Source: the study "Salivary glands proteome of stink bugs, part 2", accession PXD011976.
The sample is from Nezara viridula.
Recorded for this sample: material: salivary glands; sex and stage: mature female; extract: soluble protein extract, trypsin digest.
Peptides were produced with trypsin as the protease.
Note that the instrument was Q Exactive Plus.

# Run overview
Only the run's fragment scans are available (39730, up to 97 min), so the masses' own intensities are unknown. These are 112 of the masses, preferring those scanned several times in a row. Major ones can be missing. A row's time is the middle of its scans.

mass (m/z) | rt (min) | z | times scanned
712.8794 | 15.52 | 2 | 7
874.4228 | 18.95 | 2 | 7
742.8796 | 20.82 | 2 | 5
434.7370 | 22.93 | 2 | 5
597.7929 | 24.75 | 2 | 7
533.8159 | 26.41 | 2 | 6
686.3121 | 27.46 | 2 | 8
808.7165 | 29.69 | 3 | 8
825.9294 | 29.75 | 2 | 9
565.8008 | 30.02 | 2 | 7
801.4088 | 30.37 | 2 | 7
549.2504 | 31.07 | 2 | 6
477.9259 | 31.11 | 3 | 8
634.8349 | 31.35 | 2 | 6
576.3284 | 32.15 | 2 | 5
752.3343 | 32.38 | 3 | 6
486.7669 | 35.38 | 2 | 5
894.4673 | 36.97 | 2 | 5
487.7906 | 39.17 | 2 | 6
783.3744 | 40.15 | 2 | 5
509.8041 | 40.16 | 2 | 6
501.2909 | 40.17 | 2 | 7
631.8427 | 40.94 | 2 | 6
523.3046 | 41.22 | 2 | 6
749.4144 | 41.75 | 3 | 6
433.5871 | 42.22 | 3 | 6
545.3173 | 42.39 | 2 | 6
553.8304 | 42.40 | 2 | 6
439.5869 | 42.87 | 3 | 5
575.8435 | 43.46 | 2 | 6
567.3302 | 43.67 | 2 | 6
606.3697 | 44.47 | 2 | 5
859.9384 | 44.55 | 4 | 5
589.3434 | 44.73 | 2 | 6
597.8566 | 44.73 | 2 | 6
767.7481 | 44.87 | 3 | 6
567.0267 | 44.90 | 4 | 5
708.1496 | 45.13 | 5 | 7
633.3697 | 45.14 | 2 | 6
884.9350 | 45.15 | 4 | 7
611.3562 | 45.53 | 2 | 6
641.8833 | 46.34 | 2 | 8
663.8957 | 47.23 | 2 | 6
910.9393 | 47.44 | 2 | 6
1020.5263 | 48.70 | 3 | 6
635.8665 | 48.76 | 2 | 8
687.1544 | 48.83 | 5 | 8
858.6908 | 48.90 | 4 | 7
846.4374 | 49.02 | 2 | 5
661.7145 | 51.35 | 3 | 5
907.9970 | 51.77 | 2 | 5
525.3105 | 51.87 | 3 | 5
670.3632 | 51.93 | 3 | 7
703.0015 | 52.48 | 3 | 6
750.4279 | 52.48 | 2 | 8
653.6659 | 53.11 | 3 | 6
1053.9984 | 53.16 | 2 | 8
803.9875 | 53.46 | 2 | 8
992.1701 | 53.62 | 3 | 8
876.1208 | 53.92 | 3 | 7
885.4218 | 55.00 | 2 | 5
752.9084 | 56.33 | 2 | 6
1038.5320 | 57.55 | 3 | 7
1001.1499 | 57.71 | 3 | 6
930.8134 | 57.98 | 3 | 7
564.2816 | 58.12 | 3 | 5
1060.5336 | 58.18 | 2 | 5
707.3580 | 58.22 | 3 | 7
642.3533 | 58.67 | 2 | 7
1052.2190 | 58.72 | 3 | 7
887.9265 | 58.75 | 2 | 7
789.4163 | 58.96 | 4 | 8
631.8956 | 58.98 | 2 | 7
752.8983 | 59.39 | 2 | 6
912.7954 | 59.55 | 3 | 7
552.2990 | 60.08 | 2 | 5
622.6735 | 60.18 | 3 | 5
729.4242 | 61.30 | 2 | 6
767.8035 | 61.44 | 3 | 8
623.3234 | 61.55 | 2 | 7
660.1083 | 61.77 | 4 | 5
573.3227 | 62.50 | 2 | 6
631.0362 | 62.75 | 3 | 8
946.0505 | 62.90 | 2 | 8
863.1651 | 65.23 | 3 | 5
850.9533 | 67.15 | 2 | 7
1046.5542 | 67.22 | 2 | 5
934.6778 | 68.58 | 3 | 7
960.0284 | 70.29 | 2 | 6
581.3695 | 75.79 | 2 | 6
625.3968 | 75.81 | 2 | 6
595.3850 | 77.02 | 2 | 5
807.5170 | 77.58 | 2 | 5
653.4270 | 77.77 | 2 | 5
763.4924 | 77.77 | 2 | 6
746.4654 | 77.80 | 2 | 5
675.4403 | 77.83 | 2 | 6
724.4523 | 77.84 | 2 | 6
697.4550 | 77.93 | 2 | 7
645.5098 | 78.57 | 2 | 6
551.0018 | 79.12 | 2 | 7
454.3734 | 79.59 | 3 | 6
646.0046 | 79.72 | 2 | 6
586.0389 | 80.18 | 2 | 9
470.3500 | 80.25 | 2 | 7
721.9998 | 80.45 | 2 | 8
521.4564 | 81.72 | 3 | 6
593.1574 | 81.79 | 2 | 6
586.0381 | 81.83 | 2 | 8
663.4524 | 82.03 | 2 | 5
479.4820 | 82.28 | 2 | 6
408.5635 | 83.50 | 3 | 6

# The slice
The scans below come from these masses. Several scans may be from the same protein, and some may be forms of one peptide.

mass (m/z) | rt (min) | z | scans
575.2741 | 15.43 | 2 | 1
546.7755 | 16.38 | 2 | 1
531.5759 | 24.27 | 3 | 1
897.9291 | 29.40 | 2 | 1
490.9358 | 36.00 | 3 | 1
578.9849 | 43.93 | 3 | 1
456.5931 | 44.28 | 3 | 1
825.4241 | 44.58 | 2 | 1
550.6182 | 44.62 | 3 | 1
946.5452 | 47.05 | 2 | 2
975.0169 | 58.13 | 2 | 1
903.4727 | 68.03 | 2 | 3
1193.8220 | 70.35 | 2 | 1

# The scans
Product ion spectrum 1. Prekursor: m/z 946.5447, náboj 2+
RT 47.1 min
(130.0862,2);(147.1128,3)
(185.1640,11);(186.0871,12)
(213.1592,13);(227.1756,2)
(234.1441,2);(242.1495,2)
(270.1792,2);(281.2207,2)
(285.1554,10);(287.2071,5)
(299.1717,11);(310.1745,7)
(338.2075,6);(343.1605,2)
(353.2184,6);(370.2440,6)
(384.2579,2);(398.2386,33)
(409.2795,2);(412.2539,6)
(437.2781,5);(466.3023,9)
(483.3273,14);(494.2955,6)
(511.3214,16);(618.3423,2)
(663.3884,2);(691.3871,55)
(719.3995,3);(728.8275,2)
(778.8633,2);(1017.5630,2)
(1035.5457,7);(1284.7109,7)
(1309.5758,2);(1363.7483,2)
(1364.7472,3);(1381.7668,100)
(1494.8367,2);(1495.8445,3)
What it could be:
- LVGQIPPAVNALTGVDLSK: 0.99
Source protein: Band 7 domain-containing protein (NEZAVI_LOCUS4384, A0A9P0H4I2)
Ions assigned: {"y1 +K": 147.1128, "y2 +S": 234.1441, "y6": 618.3423, "y7 +T": 719.3995, "y10 +NAL": 1017.5630, "y13 +PAV": 1284.7109, "y14 +P": 1381.7668, "y14++": 691.3871, "y15 +I": 1494.8367, "b2 +LV": 213.1592, "b3 +G": 270.1792, "b4 +Q": 398.2386, "b5 +I": 511.3214, "y1-NH3": 130.0862, "y14-H2O": 1363.7483, "y14-NH3": 1364.7472, "b5-NH3": 494.2955, "a2": 185.1640, "a4": 370.2440, "a5": 483.3273, "GQ internal": 186.0871, "QI internal": 242.1495, "VGQ internal": 285.1554, "GQI internal": 299.1717, "y15 isotope": 1495.8445}

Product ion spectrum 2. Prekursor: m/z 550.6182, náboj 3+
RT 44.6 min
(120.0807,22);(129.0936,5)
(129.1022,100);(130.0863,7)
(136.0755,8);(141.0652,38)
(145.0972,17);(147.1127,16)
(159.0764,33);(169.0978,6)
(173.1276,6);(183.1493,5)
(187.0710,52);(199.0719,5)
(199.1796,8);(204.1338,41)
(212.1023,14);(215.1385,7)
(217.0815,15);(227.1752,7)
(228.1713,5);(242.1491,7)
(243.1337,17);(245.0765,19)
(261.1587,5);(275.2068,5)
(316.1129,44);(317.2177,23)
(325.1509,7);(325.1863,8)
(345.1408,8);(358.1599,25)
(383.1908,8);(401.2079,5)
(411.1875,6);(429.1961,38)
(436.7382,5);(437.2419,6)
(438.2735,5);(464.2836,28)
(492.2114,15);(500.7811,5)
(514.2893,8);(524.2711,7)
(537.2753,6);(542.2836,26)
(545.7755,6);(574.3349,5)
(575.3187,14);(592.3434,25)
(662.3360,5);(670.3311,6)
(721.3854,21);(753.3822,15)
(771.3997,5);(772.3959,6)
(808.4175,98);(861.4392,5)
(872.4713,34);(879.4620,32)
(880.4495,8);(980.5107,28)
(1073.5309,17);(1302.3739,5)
What it could be:
- ADELLQTASEQFLGK: 0.99
Source protein: Band 7 domain-containing protein (NEZAVI_LOCUS4384, A0A9P0H4I2)
Ions assigned: {"y1 +K": 147.1127, "y2 +G": 204.1338, "y3 +L": 317.2177, "y4 +F": 464.2836, "y5 +Q": 592.3434, "y6 +E": 721.3854, "y7 +S": 808.4175, "y8 +A": 879.4620, "y9 +T": 980.5107, "b2 +AD": 187.0710, "b3 +E": 316.1129, "b4 +L": 429.1961, "b5 +L": 542.2836, "y1-H2O": 129.1022, "y1-NH3": 130.0863, "y5-NH3": 575.3187, "y8-H2O": 861.4392, "y10-H2O++": 545.7755, "b4-H2O": 411.1875, "b5-H2O": 524.2711, "b7-H2O": 753.3822, "a2": 159.0764, "a5": 514.2893, "SE-H2O internal": 199.0719, "LL-CO internal": 199.1796, "EL-CO internal": 215.1385, "SE internal": 217.0815, "LL internal": 227.1752, "LQ internal": 242.1491, "EL internal": 243.1337, "DE internal": 245.0765, "FL internal": 261.1587, "SEQ internal": 345.1408, "DEL internal": 358.1599, "SEQF internal": 492.2114, "F immonium": 120.0807}

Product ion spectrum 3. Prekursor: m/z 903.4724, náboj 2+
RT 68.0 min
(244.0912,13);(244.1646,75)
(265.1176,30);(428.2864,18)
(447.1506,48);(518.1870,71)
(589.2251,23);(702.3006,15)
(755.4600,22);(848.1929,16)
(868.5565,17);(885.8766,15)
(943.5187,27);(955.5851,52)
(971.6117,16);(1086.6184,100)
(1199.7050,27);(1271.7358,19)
What it could be:
- EYGDAAIMSLVLDALPK: 0.90
Source protein: Band 7 domain-containing protein (NEZAVI_LOCUS4384, A0A9P0H4I2)
Ions assigned: {"y2 +PK": 244.1646, "y4 +AL": 428.2864, "y7 +VLD": 755.4600, "y8 +L": 868.5565, "y9 +S": 955.5851, "y10 +M": 1086.6184, "y11 +I": 1199.7050, "b4-H2O": 447.1506, "b5-H2O": 518.1870, "b6-H2O": 589.2251, "b7-H2O": 702.3006, "a2": 265.1176, "GDA internal": 244.0912}

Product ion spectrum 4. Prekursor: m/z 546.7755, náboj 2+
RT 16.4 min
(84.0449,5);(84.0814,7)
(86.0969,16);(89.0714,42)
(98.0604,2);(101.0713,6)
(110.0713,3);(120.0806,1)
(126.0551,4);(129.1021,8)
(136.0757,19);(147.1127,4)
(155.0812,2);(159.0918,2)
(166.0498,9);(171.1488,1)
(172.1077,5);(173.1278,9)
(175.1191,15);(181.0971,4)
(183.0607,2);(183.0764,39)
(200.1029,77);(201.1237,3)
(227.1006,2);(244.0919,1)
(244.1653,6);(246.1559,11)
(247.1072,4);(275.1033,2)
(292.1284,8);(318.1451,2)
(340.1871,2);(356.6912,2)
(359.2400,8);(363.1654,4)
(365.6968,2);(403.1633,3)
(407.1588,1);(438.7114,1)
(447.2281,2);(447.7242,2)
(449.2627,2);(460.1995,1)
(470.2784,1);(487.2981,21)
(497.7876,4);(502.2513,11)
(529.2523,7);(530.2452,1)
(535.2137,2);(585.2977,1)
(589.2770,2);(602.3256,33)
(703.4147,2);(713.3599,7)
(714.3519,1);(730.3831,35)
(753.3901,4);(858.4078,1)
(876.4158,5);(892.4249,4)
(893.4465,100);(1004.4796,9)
What it could be:
- AQYQDQLAR: 0.99
Source protein: AAA+ ATPase domain-containing protein (NEZAVI_LOCUS5683, A0A9P0EIZ2)
Ions assigned: {"y1 +R": 175.1191, "y2 +A": 246.1559, "y3 +L": 359.2400, "y4 +Q": 487.2981, "y5 +D": 602.3256, "y6 +Q": 730.3831, "y6++": 365.6968, "y7 +Y": 893.4465, "y7++": 447.2281, "b2 +AQ": 200.1029, "b3 +Y": 363.1654, "y5-NH3": 585.2977, "y6-NH3": 713.3599, "y6-H2O++": 356.6912, "y7-NH3": 876.4158, "y7-NH3++": 438.7114, "y8-NH3": 1004.4796, "y8-H2O++": 502.2513, "b2-NH3": 183.0764, "a2": 172.1077, "QD internal": 244.0919, "QY internal": 292.1284, "YQD internal": 407.1588, "QYQD internal": 535.2137, "Q-NH3 immonium": 84.0449, "L/I immonium": 86.0969, "Q immonium": 101.0713, "Y immonium": 136.0757}

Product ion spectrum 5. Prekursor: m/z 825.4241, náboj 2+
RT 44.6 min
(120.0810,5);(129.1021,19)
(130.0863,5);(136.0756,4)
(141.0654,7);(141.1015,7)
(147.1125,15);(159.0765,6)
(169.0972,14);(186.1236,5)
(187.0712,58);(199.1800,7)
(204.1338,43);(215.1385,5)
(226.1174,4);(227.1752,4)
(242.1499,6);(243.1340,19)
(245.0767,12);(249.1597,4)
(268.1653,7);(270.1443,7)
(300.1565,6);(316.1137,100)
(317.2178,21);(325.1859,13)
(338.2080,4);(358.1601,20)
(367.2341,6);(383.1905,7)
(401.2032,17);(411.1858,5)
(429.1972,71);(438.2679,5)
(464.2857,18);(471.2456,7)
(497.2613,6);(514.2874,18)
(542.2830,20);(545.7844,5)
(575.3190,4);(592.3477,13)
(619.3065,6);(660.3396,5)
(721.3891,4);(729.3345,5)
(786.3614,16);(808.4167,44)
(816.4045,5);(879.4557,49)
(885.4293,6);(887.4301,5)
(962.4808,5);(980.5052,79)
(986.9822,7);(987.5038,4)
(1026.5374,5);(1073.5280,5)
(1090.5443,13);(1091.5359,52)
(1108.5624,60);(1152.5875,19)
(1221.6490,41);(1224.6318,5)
Same neutral mass as scan 2, in a different charge state and at about the same time. Shared peaks include scan 2's y2, y3, y4, y5, y6, y7, y8 and y9.
What it could be:
- ADELLQTASEQFLGK: 0.99
Source protein: Band 7 domain-containing protein (NEZAVI_LOCUS4384, A0A9P0H4I2)
Ions assigned: {"y1 +K": 147.1125, "y2 +G": 204.1338, "y3 +L": 317.2178, "y4 +F": 464.2857, "y5 +Q": 592.3477, "y6 +E": 721.3891, "y7 +S": 808.4167, "y8 +A": 879.4557, "y9 +T": 980.5052, "y10 +Q": 1108.5624, "y11 +L": 1221.6490, "b2 +AD": 187.0712, "b3 +E": 316.1137, "b4 +L": 429.1972, "b5 +L": 542.2830, "y1-H2O": 129.1021, "y1-NH3": 130.0863, "y2-H2O": 186.1236, "y5-NH3": 575.3190, "y10-H2O": 1090.5443, "y10-NH3": 1091.5359, "y10-H2O++": 545.7844, "b4-H2O": 411.1858, "a2": 159.0765, "a4": 401.2032, "a5": 514.2874, "LL-CO internal": 199.1800, "EL-CO internal": 215.1385, "LL internal": 227.1752, "LQ internal": 242.1499, "EL internal": 243.1340, "DE internal": 245.0767, "DEL internal": 358.1601, "DELL internal": 471.2456, "F immonium": 120.0810}

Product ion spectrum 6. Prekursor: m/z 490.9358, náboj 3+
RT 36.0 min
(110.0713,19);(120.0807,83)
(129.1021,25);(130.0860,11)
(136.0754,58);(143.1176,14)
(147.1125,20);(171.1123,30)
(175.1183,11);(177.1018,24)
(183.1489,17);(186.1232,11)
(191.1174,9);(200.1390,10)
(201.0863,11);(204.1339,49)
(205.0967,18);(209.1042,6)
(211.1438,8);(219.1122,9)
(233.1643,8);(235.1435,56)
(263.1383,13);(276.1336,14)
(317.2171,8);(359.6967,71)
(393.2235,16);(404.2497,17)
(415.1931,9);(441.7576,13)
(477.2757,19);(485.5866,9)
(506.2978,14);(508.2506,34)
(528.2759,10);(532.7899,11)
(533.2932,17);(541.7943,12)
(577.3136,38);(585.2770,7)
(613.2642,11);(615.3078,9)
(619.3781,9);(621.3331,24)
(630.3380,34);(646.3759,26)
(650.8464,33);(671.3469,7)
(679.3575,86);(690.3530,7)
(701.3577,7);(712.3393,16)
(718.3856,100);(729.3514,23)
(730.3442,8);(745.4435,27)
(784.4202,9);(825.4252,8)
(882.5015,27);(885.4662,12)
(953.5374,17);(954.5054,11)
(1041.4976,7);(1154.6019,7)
What it could be:
- IGFAEAHVIESIGK: 0.99
Source protein: Band 7 domain-containing protein (NEZAVI_LOCUS4384, A0A9P0H4I2)
Ions assigned: {"y1 +K": 147.1125, "y2 +G": 204.1339, "y3 +I": 317.2171, "y4 +S": 404.2497, "y5 +E": 533.2932, "y6 +I": 646.3759, "y7 +V": 745.4435, "y8 +H": 882.5015, "y8++": 441.7576, "y9 +A": 953.5374, "y9++": 477.2757, "y10++ +E": 541.7943, "y11++ +A": 577.3136, "y12++ +F": 650.8464, "y13++ +G": 679.3575, "b2 +IG": 171.1123, "b8": 825.4252, "y1-H2O": 129.1021, "y1-NH3": 130.0860, "y2-H2O": 186.1232, "y10-H2O++": 532.7899, "a2": 143.1176, "GF-CO internal": 177.1018, "FA-CO internal": 191.1174, "AE internal": 201.0863, "GF internal": 205.0967, "AH internal": 209.1042, "FA internal": 219.1122, "GFA internal": 276.1336, "H immonium": 110.0713, "F immonium": 120.0807}

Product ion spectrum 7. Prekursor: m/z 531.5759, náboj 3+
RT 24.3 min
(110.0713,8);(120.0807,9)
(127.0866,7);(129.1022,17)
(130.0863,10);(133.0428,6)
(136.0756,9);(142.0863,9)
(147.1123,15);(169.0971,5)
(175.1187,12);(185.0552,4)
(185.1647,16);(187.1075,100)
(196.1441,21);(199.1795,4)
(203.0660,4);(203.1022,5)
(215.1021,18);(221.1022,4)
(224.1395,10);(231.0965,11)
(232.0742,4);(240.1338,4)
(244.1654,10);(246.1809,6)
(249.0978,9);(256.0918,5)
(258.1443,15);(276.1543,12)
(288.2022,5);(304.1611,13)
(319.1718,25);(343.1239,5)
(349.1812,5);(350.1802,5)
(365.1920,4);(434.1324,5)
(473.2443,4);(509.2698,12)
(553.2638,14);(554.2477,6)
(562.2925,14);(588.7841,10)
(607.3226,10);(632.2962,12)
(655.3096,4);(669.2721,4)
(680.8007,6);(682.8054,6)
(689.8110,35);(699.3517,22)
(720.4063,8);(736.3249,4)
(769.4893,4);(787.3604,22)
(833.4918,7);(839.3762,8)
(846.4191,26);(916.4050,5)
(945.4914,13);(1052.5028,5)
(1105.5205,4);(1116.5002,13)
What it could be:
- DVDSAC(+57.02)VFHNVSSR: 0.99
Source protein: Delta-1-pyrroline-5-carboxylate synthase (NEZAVI_LOCUS8117, A0A9P0MQ05)
Ions assigned: {"y1 +R": 175.1187, "y3 +SS": 349.1812, "y5 +NV": 562.2925, "y6 +H": 699.3517, "y6++": 350.1802, "y7 +F": 846.4191, "y8 +V": 945.4914, "y8++": 473.2443, "y9 +C(+57.02)": 1105.5205, "y9++": 553.2638, "y10++ +A": 588.7841, "y11++ +S": 632.2962, "y12++ +D": 689.8110, "b2 +DV": 215.1021, "y12-H2O++": 680.8007, "a2": 187.1075, "DS-H2O internal": 185.0552, "DS internal": 203.0660, "AC(+57.02) internal": 232.0742, "DSAC(+57.02) internal": 434.1324, "H immonium": 110.0713, "F immonium": 120.0807, "C(cam) immonium": 133.0428}

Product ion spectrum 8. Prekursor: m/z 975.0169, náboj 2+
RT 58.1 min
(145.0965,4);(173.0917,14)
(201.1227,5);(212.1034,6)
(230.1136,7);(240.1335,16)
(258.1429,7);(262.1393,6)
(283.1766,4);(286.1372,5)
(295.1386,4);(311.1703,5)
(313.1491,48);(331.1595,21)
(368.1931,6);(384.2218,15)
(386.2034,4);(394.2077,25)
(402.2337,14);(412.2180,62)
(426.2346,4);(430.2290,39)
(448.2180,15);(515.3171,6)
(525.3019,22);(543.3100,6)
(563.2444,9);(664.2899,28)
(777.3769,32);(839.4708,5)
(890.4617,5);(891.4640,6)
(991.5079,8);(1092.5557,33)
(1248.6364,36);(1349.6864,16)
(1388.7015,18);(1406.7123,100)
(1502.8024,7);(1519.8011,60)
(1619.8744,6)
What it could be:
- TAGTVIGTGVTTLLTDWDK: 0.99
Source protein: AAA+ ATPase domain-containing protein (NEZAVI_LOCUS5683, A0A9P0EIZ2)
Ions assigned: {"y2 +DK": 262.1393, "y3 +W": 448.2180, "y4 +D": 563.2444, "y5 +T": 664.2899, "y6 +L": 777.3769, "y7 +L": 890.4617, "y8 +T": 991.5079, "y9 +T": 1092.5557, "y11 +GV": 1248.6364, "y12 +T": 1349.6864, "y13 +G": 1406.7123, "y14 +I": 1519.8011, "b2 +TA": 173.0917, "b3 +G": 230.1136, "b4 +T": 331.1595, "b5 +V": 430.2290, "b6 +I": 543.3100, "y13-H2O": 1388.7015, "b3-H2O": 212.1034, "b4-H2O": 313.1491, "b5-H2O": 412.2180, "b6-H2O": 525.3019, "a2": 145.0965, "a5": 402.2337, "a6": 515.3171, "TV internal": 201.1227, "GTV-H2O internal": 240.1335, "GTV internal": 258.1429}

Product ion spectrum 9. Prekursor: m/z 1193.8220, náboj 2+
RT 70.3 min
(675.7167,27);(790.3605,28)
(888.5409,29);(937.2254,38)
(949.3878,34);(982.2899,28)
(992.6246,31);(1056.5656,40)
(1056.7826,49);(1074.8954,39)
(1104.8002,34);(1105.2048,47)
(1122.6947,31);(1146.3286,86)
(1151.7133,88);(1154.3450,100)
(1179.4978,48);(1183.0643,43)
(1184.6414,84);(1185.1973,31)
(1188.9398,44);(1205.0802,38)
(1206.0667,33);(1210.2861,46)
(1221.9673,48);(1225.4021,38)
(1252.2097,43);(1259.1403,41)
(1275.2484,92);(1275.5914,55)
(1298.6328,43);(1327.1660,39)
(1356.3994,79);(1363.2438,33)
What it could be: no confident match

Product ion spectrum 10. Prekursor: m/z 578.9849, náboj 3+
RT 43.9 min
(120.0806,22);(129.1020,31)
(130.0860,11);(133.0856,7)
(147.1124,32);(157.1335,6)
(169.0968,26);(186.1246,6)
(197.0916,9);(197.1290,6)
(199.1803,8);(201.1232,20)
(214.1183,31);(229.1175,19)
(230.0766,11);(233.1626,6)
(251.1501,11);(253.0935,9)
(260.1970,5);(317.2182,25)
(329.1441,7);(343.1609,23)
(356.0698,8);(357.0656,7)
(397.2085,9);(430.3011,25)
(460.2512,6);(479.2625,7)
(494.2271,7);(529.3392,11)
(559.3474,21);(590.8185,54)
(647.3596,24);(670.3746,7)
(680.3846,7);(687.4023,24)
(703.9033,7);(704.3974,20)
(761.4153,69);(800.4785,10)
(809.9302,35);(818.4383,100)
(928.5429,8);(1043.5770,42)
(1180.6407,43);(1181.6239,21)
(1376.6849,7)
What it could be:
- VNDLLHDQLQELGLK: 0.99
Source protein: Nucleoprotein TPR (NEZAVI_LOCUS8676, A0A9P0MNP3)
Ions assigned: {"y1 +K": 147.1124, "y2 +L": 260.1970, "y3 +G": 317.2182, "y4 +L": 430.3011, "y5 +E": 559.3474, "y6 +Q": 687.4023, "y7 +L": 800.4785, "y8 +Q": 928.5429, "y9 +D": 1043.5770, "y10 +H": 1180.6407, "y10++": 590.8185, "y11++ +L": 647.3596, "y12++ +L": 703.9033, "y13++ +D": 761.4153, "y14++ +N": 818.4383, "b2 +VN": 214.1183, "b3 +D": 329.1441, "y1-H2O": 129.1020, "y1-NH3": 130.0860, "y6-NH3": 670.3746, "y14-NH3++": 809.9302, "b2-NH3": 197.0916, "a2": 186.1246, "DL-CO internal": 201.1232, "DL internal": 229.1175, "ND internal": 230.0766, "LH internal": 251.1501, "HD internal": 253.0935, "NDL internal": 343.1609, "DLLH internal": 479.2625}

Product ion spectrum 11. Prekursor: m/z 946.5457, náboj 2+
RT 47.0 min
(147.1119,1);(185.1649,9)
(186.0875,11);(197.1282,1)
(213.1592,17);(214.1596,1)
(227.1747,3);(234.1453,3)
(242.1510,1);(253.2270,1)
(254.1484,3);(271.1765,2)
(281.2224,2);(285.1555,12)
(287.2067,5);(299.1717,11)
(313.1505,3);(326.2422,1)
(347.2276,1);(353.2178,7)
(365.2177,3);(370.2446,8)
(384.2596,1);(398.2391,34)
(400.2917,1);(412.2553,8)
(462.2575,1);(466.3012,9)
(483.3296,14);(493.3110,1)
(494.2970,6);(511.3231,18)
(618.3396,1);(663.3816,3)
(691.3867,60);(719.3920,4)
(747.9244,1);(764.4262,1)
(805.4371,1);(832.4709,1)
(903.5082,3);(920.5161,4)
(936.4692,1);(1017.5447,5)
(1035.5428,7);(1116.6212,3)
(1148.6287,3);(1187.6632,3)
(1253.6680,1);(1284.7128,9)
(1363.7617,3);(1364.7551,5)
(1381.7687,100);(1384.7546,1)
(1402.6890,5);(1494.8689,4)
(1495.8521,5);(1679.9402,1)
The same precursor as scan 1 and at about the same time. Recurring here: scan 1's y2, y6, y7, y10, y13, y14, y14++ and y15.
What it could be:
- LVGQIPPAVNALTGVDLSK: 0.99
Source protein: Band 7 domain-containing protein (NEZAVI_LOCUS4384, A0A9P0H4I2)
Ions assigned: {"y1 +K": 147.1119, "y2 +S": 234.1453, "y3 +L": 347.2276, "y4 +D": 462.2575, "y6 +GV": 618.3396, "y7 +T": 719.3920, "y8 +L": 832.4709, "y9 +A": 903.5082, "y10 +N": 1017.5447, "y11 +V": 1116.6212, "y12 +A": 1187.6632, "y13 +P": 1284.7128, "y14 +P": 1381.7687, "y14++": 691.3867, "y15 +I": 1494.8689, "y15++": 747.9244, "y17 +GQ": 1679.9402, "b2 +LV": 213.1592, "b4 +GQ": 398.2391, "b5 +I": 511.3231, "y14-H2O": 1363.7617, "y14-NH3": 1364.7551, "b5-H2O": 493.3110, "b5-NH3": 494.2970, "a2": 185.1649, "a4": 370.2446, "a5": 483.3296, "GQ internal": 186.0875, "QI internal": 242.1510, "VGQ internal": 285.1555, "GQI internal": 299.1717, "PPAV internal": 365.2177}

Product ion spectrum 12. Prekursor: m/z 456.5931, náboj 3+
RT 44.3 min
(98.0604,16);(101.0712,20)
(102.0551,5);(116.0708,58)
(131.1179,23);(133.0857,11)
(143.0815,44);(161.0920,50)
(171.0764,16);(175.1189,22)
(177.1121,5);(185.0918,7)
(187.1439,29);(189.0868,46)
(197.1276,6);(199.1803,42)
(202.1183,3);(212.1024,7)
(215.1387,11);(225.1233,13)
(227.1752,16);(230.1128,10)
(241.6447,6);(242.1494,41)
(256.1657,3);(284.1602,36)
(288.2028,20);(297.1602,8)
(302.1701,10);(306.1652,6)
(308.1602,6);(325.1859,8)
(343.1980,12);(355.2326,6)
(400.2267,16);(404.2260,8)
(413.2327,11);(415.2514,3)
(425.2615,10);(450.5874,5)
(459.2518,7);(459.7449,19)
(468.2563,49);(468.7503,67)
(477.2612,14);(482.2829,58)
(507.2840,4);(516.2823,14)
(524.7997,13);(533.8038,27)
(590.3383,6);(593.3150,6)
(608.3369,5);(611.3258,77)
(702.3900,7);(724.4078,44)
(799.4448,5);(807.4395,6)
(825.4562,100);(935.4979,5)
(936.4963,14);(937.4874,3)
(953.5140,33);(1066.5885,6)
What it could be:
- STILQTLEGHLR: 0.99
Source protein: Band 7 domain-containing protein (NEZAVI_LOCUS4384, A0A9P0H4I2)
Ions assigned: {"y1 +R": 175.1189, "y2 +L": 288.2028, "y3 +H": 425.2615, "y4 +G": 482.2829, "y4++": 241.6447, "y5 +E": 611.3258, "y5++": 306.1652, "y6 +L": 724.4078, "y7 +T": 825.4562, "y7++": 413.2327, "y8 +Q": 953.5140, "y8++": 477.2612, "y9++ +L": 533.8038, "b2 +ST": 189.0868, "b3 +I": 302.1701, "b4 +L": 415.2514, "y5-H2O": 593.3150, "y5-H2O++": 297.1602, "y7-H2O": 807.4395, "y7-H2O++": 404.2260, "y8-H2O": 935.4979, "y8-NH3": 936.4963, "y8-H2O++": 468.2563, "y8-NH3++": 468.7503, "y9-H2O++": 524.7997, "b2-H2O": 171.0764, "b3-H2O": 284.1602, "a2": 161.0920, "p-H2O+++": 450.5874, "TI-CO internal": 187.1439, "TI-H2O internal": 197.1276, "IL-CO internal": 199.1803, "QT-CO internal": 202.1183, "QT-H2O internal": 212.1024, "TI internal": 215.1387, "IL internal": 227.1752, "QT internal": 230.1128, "LQ internal": 242.1494, "LQT-H2O internal": 325.1859, "LQT internal": 343.1980, "ILQ internal": 355.2326, "Q immonium": 101.0712, "E immonium": 102.0551}

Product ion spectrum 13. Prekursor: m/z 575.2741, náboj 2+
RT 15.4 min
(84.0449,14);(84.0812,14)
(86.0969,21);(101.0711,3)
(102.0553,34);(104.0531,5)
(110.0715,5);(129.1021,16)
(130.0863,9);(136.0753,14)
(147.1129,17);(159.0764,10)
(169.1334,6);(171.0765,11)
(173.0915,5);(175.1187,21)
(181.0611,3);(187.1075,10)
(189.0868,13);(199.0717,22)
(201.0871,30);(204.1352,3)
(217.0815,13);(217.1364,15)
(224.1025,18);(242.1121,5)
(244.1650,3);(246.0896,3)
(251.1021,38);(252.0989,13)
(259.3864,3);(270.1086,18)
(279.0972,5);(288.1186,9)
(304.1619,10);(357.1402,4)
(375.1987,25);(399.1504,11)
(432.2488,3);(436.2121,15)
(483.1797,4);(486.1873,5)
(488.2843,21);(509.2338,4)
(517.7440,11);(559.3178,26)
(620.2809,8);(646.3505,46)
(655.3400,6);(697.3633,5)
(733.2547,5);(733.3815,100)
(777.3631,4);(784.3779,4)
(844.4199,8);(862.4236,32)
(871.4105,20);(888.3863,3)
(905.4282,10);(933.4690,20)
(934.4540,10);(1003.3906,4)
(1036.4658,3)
What it could be:
- ESAESSALAER: 0.99
Source protein: Nucleoprotein TPR (NEZAVI_LOCUS8676, A0A9P0MNP3)
Ions assigned: {"y1 +R": 175.1187, "y2 +E": 304.1619, "y3 +A": 375.1987, "y4 +L": 488.2843, "y5 +A": 559.3178, "y6 +S": 646.3505, "y7 +S": 733.3815, "y8 +E": 862.4236, "y9 +A": 933.4690, "b2 +ES": 217.0815, "b3 +A": 288.1186, "y8-H2O": 844.4199, "b2-H2O": 199.0717, "b3-H2O": 270.1086, "b4-H2O": 399.1504, "b5-H2O": 486.1873, "a1": 102.0553, "a2": 189.0868, "SA internal": 159.0764, "AE-CO internal": 173.0915, "AE internal": 201.0871, "E-H2O immonium": 84.0449, "L/I immonium": 86.0969}

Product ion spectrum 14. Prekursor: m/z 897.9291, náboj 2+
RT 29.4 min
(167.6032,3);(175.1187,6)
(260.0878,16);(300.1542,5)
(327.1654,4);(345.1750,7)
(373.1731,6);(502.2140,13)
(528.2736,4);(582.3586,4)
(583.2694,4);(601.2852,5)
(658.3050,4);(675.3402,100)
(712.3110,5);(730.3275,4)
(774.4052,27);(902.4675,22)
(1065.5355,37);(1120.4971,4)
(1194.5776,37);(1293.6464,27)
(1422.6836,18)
What it could be:
- SDGLEVEYQVPTSSQR: 0.99
Source protein: Nucleoprotein TPR (NEZAVI_LOCUS8676, A0A9P0MNP3)
Ions assigned: {"y1 +R": 175.1187, "y6": 675.3402, "y7 +V": 774.4052, "y8 +Q": 902.4675, "y9 +Y": 1065.5355, "y10 +E": 1194.5776, "y11 +V": 1293.6464, "y12 +E": 1422.6836, "b3 +SDG": 260.0878, "b4 +L": 373.1731, "b5 +E": 502.2140, "b6 +V": 601.2852, "b7 +E": 730.3275, "y6-NH3": 658.3050, "b6-H2O": 583.2694, "b7-H2O": 712.3110, "a4": 345.1750, "GLE internal": 300.1542}

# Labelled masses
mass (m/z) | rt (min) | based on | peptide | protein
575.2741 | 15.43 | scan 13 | ESAESSALAER | Nucleoprotein TPR (A0A9P0MNP3)
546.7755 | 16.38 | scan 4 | AQYQDQLAR | AAA+ ATPase domain-containing protein (A0A9P0EIZ2)
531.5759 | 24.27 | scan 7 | DVDSAC(+57.02)VFHNVSSR | Delta-1-pyrroline-5-carboxylate synthase (A0A9P0MQ05)
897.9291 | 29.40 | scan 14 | SDGLEVEYQVPTSSQR | Nucleoprotein TPR (A0A9P0MNP3)
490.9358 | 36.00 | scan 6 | IGFAEAHVIESIGK | Band 7 domain-containing protein (A0A9P0H4I2)
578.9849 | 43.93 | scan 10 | VNDLLHDQLQELGLK | Nucleoprotein TPR (A0A9P0MNP3)
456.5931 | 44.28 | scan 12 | STILQTLEGHLR | Band 7 domain-containing protein (A0A9P0H4I2)
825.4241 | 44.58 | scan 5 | ADELLQTASEQFLGK | Band 7 domain-containing protein (A0A9P0H4I2)
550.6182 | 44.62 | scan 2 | ADELLQTASEQFLGK | Band 7 domain-containing protein (A0A9P0H4I2)
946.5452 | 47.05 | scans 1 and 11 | LVGQIPPAVNALTGVDLSK | Band 7 domain-containing protein (A0A9P0H4I2)
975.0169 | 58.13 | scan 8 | TAGTVIGTGVTTLLTDWDK | AAA+ ATPase domain-containing protein (A0A9P0EIZ2)
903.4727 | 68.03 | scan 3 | EYGDAAIMSLVLDALPK | Band 7 domain-containing protein (A0A9P0H4I2)
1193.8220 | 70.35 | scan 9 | unknown | -

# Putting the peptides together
- Scans 1, 2, 3, 5, 6, 11 and 12: 5 peptides of Band 7 domain-containing protein (NEZAVI_LOCUS4384, A0A9P0H4I2). These scans cover residues 31-45, 52-63, 273-286, 301-317 and 348-366 of its 375 residues.
- Scans 4 and 8: 2 peptides of AAA+ ATPase domain-containing protein (NEZAVI_LOCUS5683, A0A9P0EIZ2). These scans cover residues 134-142 and 232-250 of its 636 residues.
- Scans 10, 13 and 14: 3 peptides of Nucleoprotein TPR (NEZAVI_LOCUS8676, A0A9P0MNP3). These scans cover residues 1158-1172, 1320-1330 and 1946-1961 of its 2337 residues.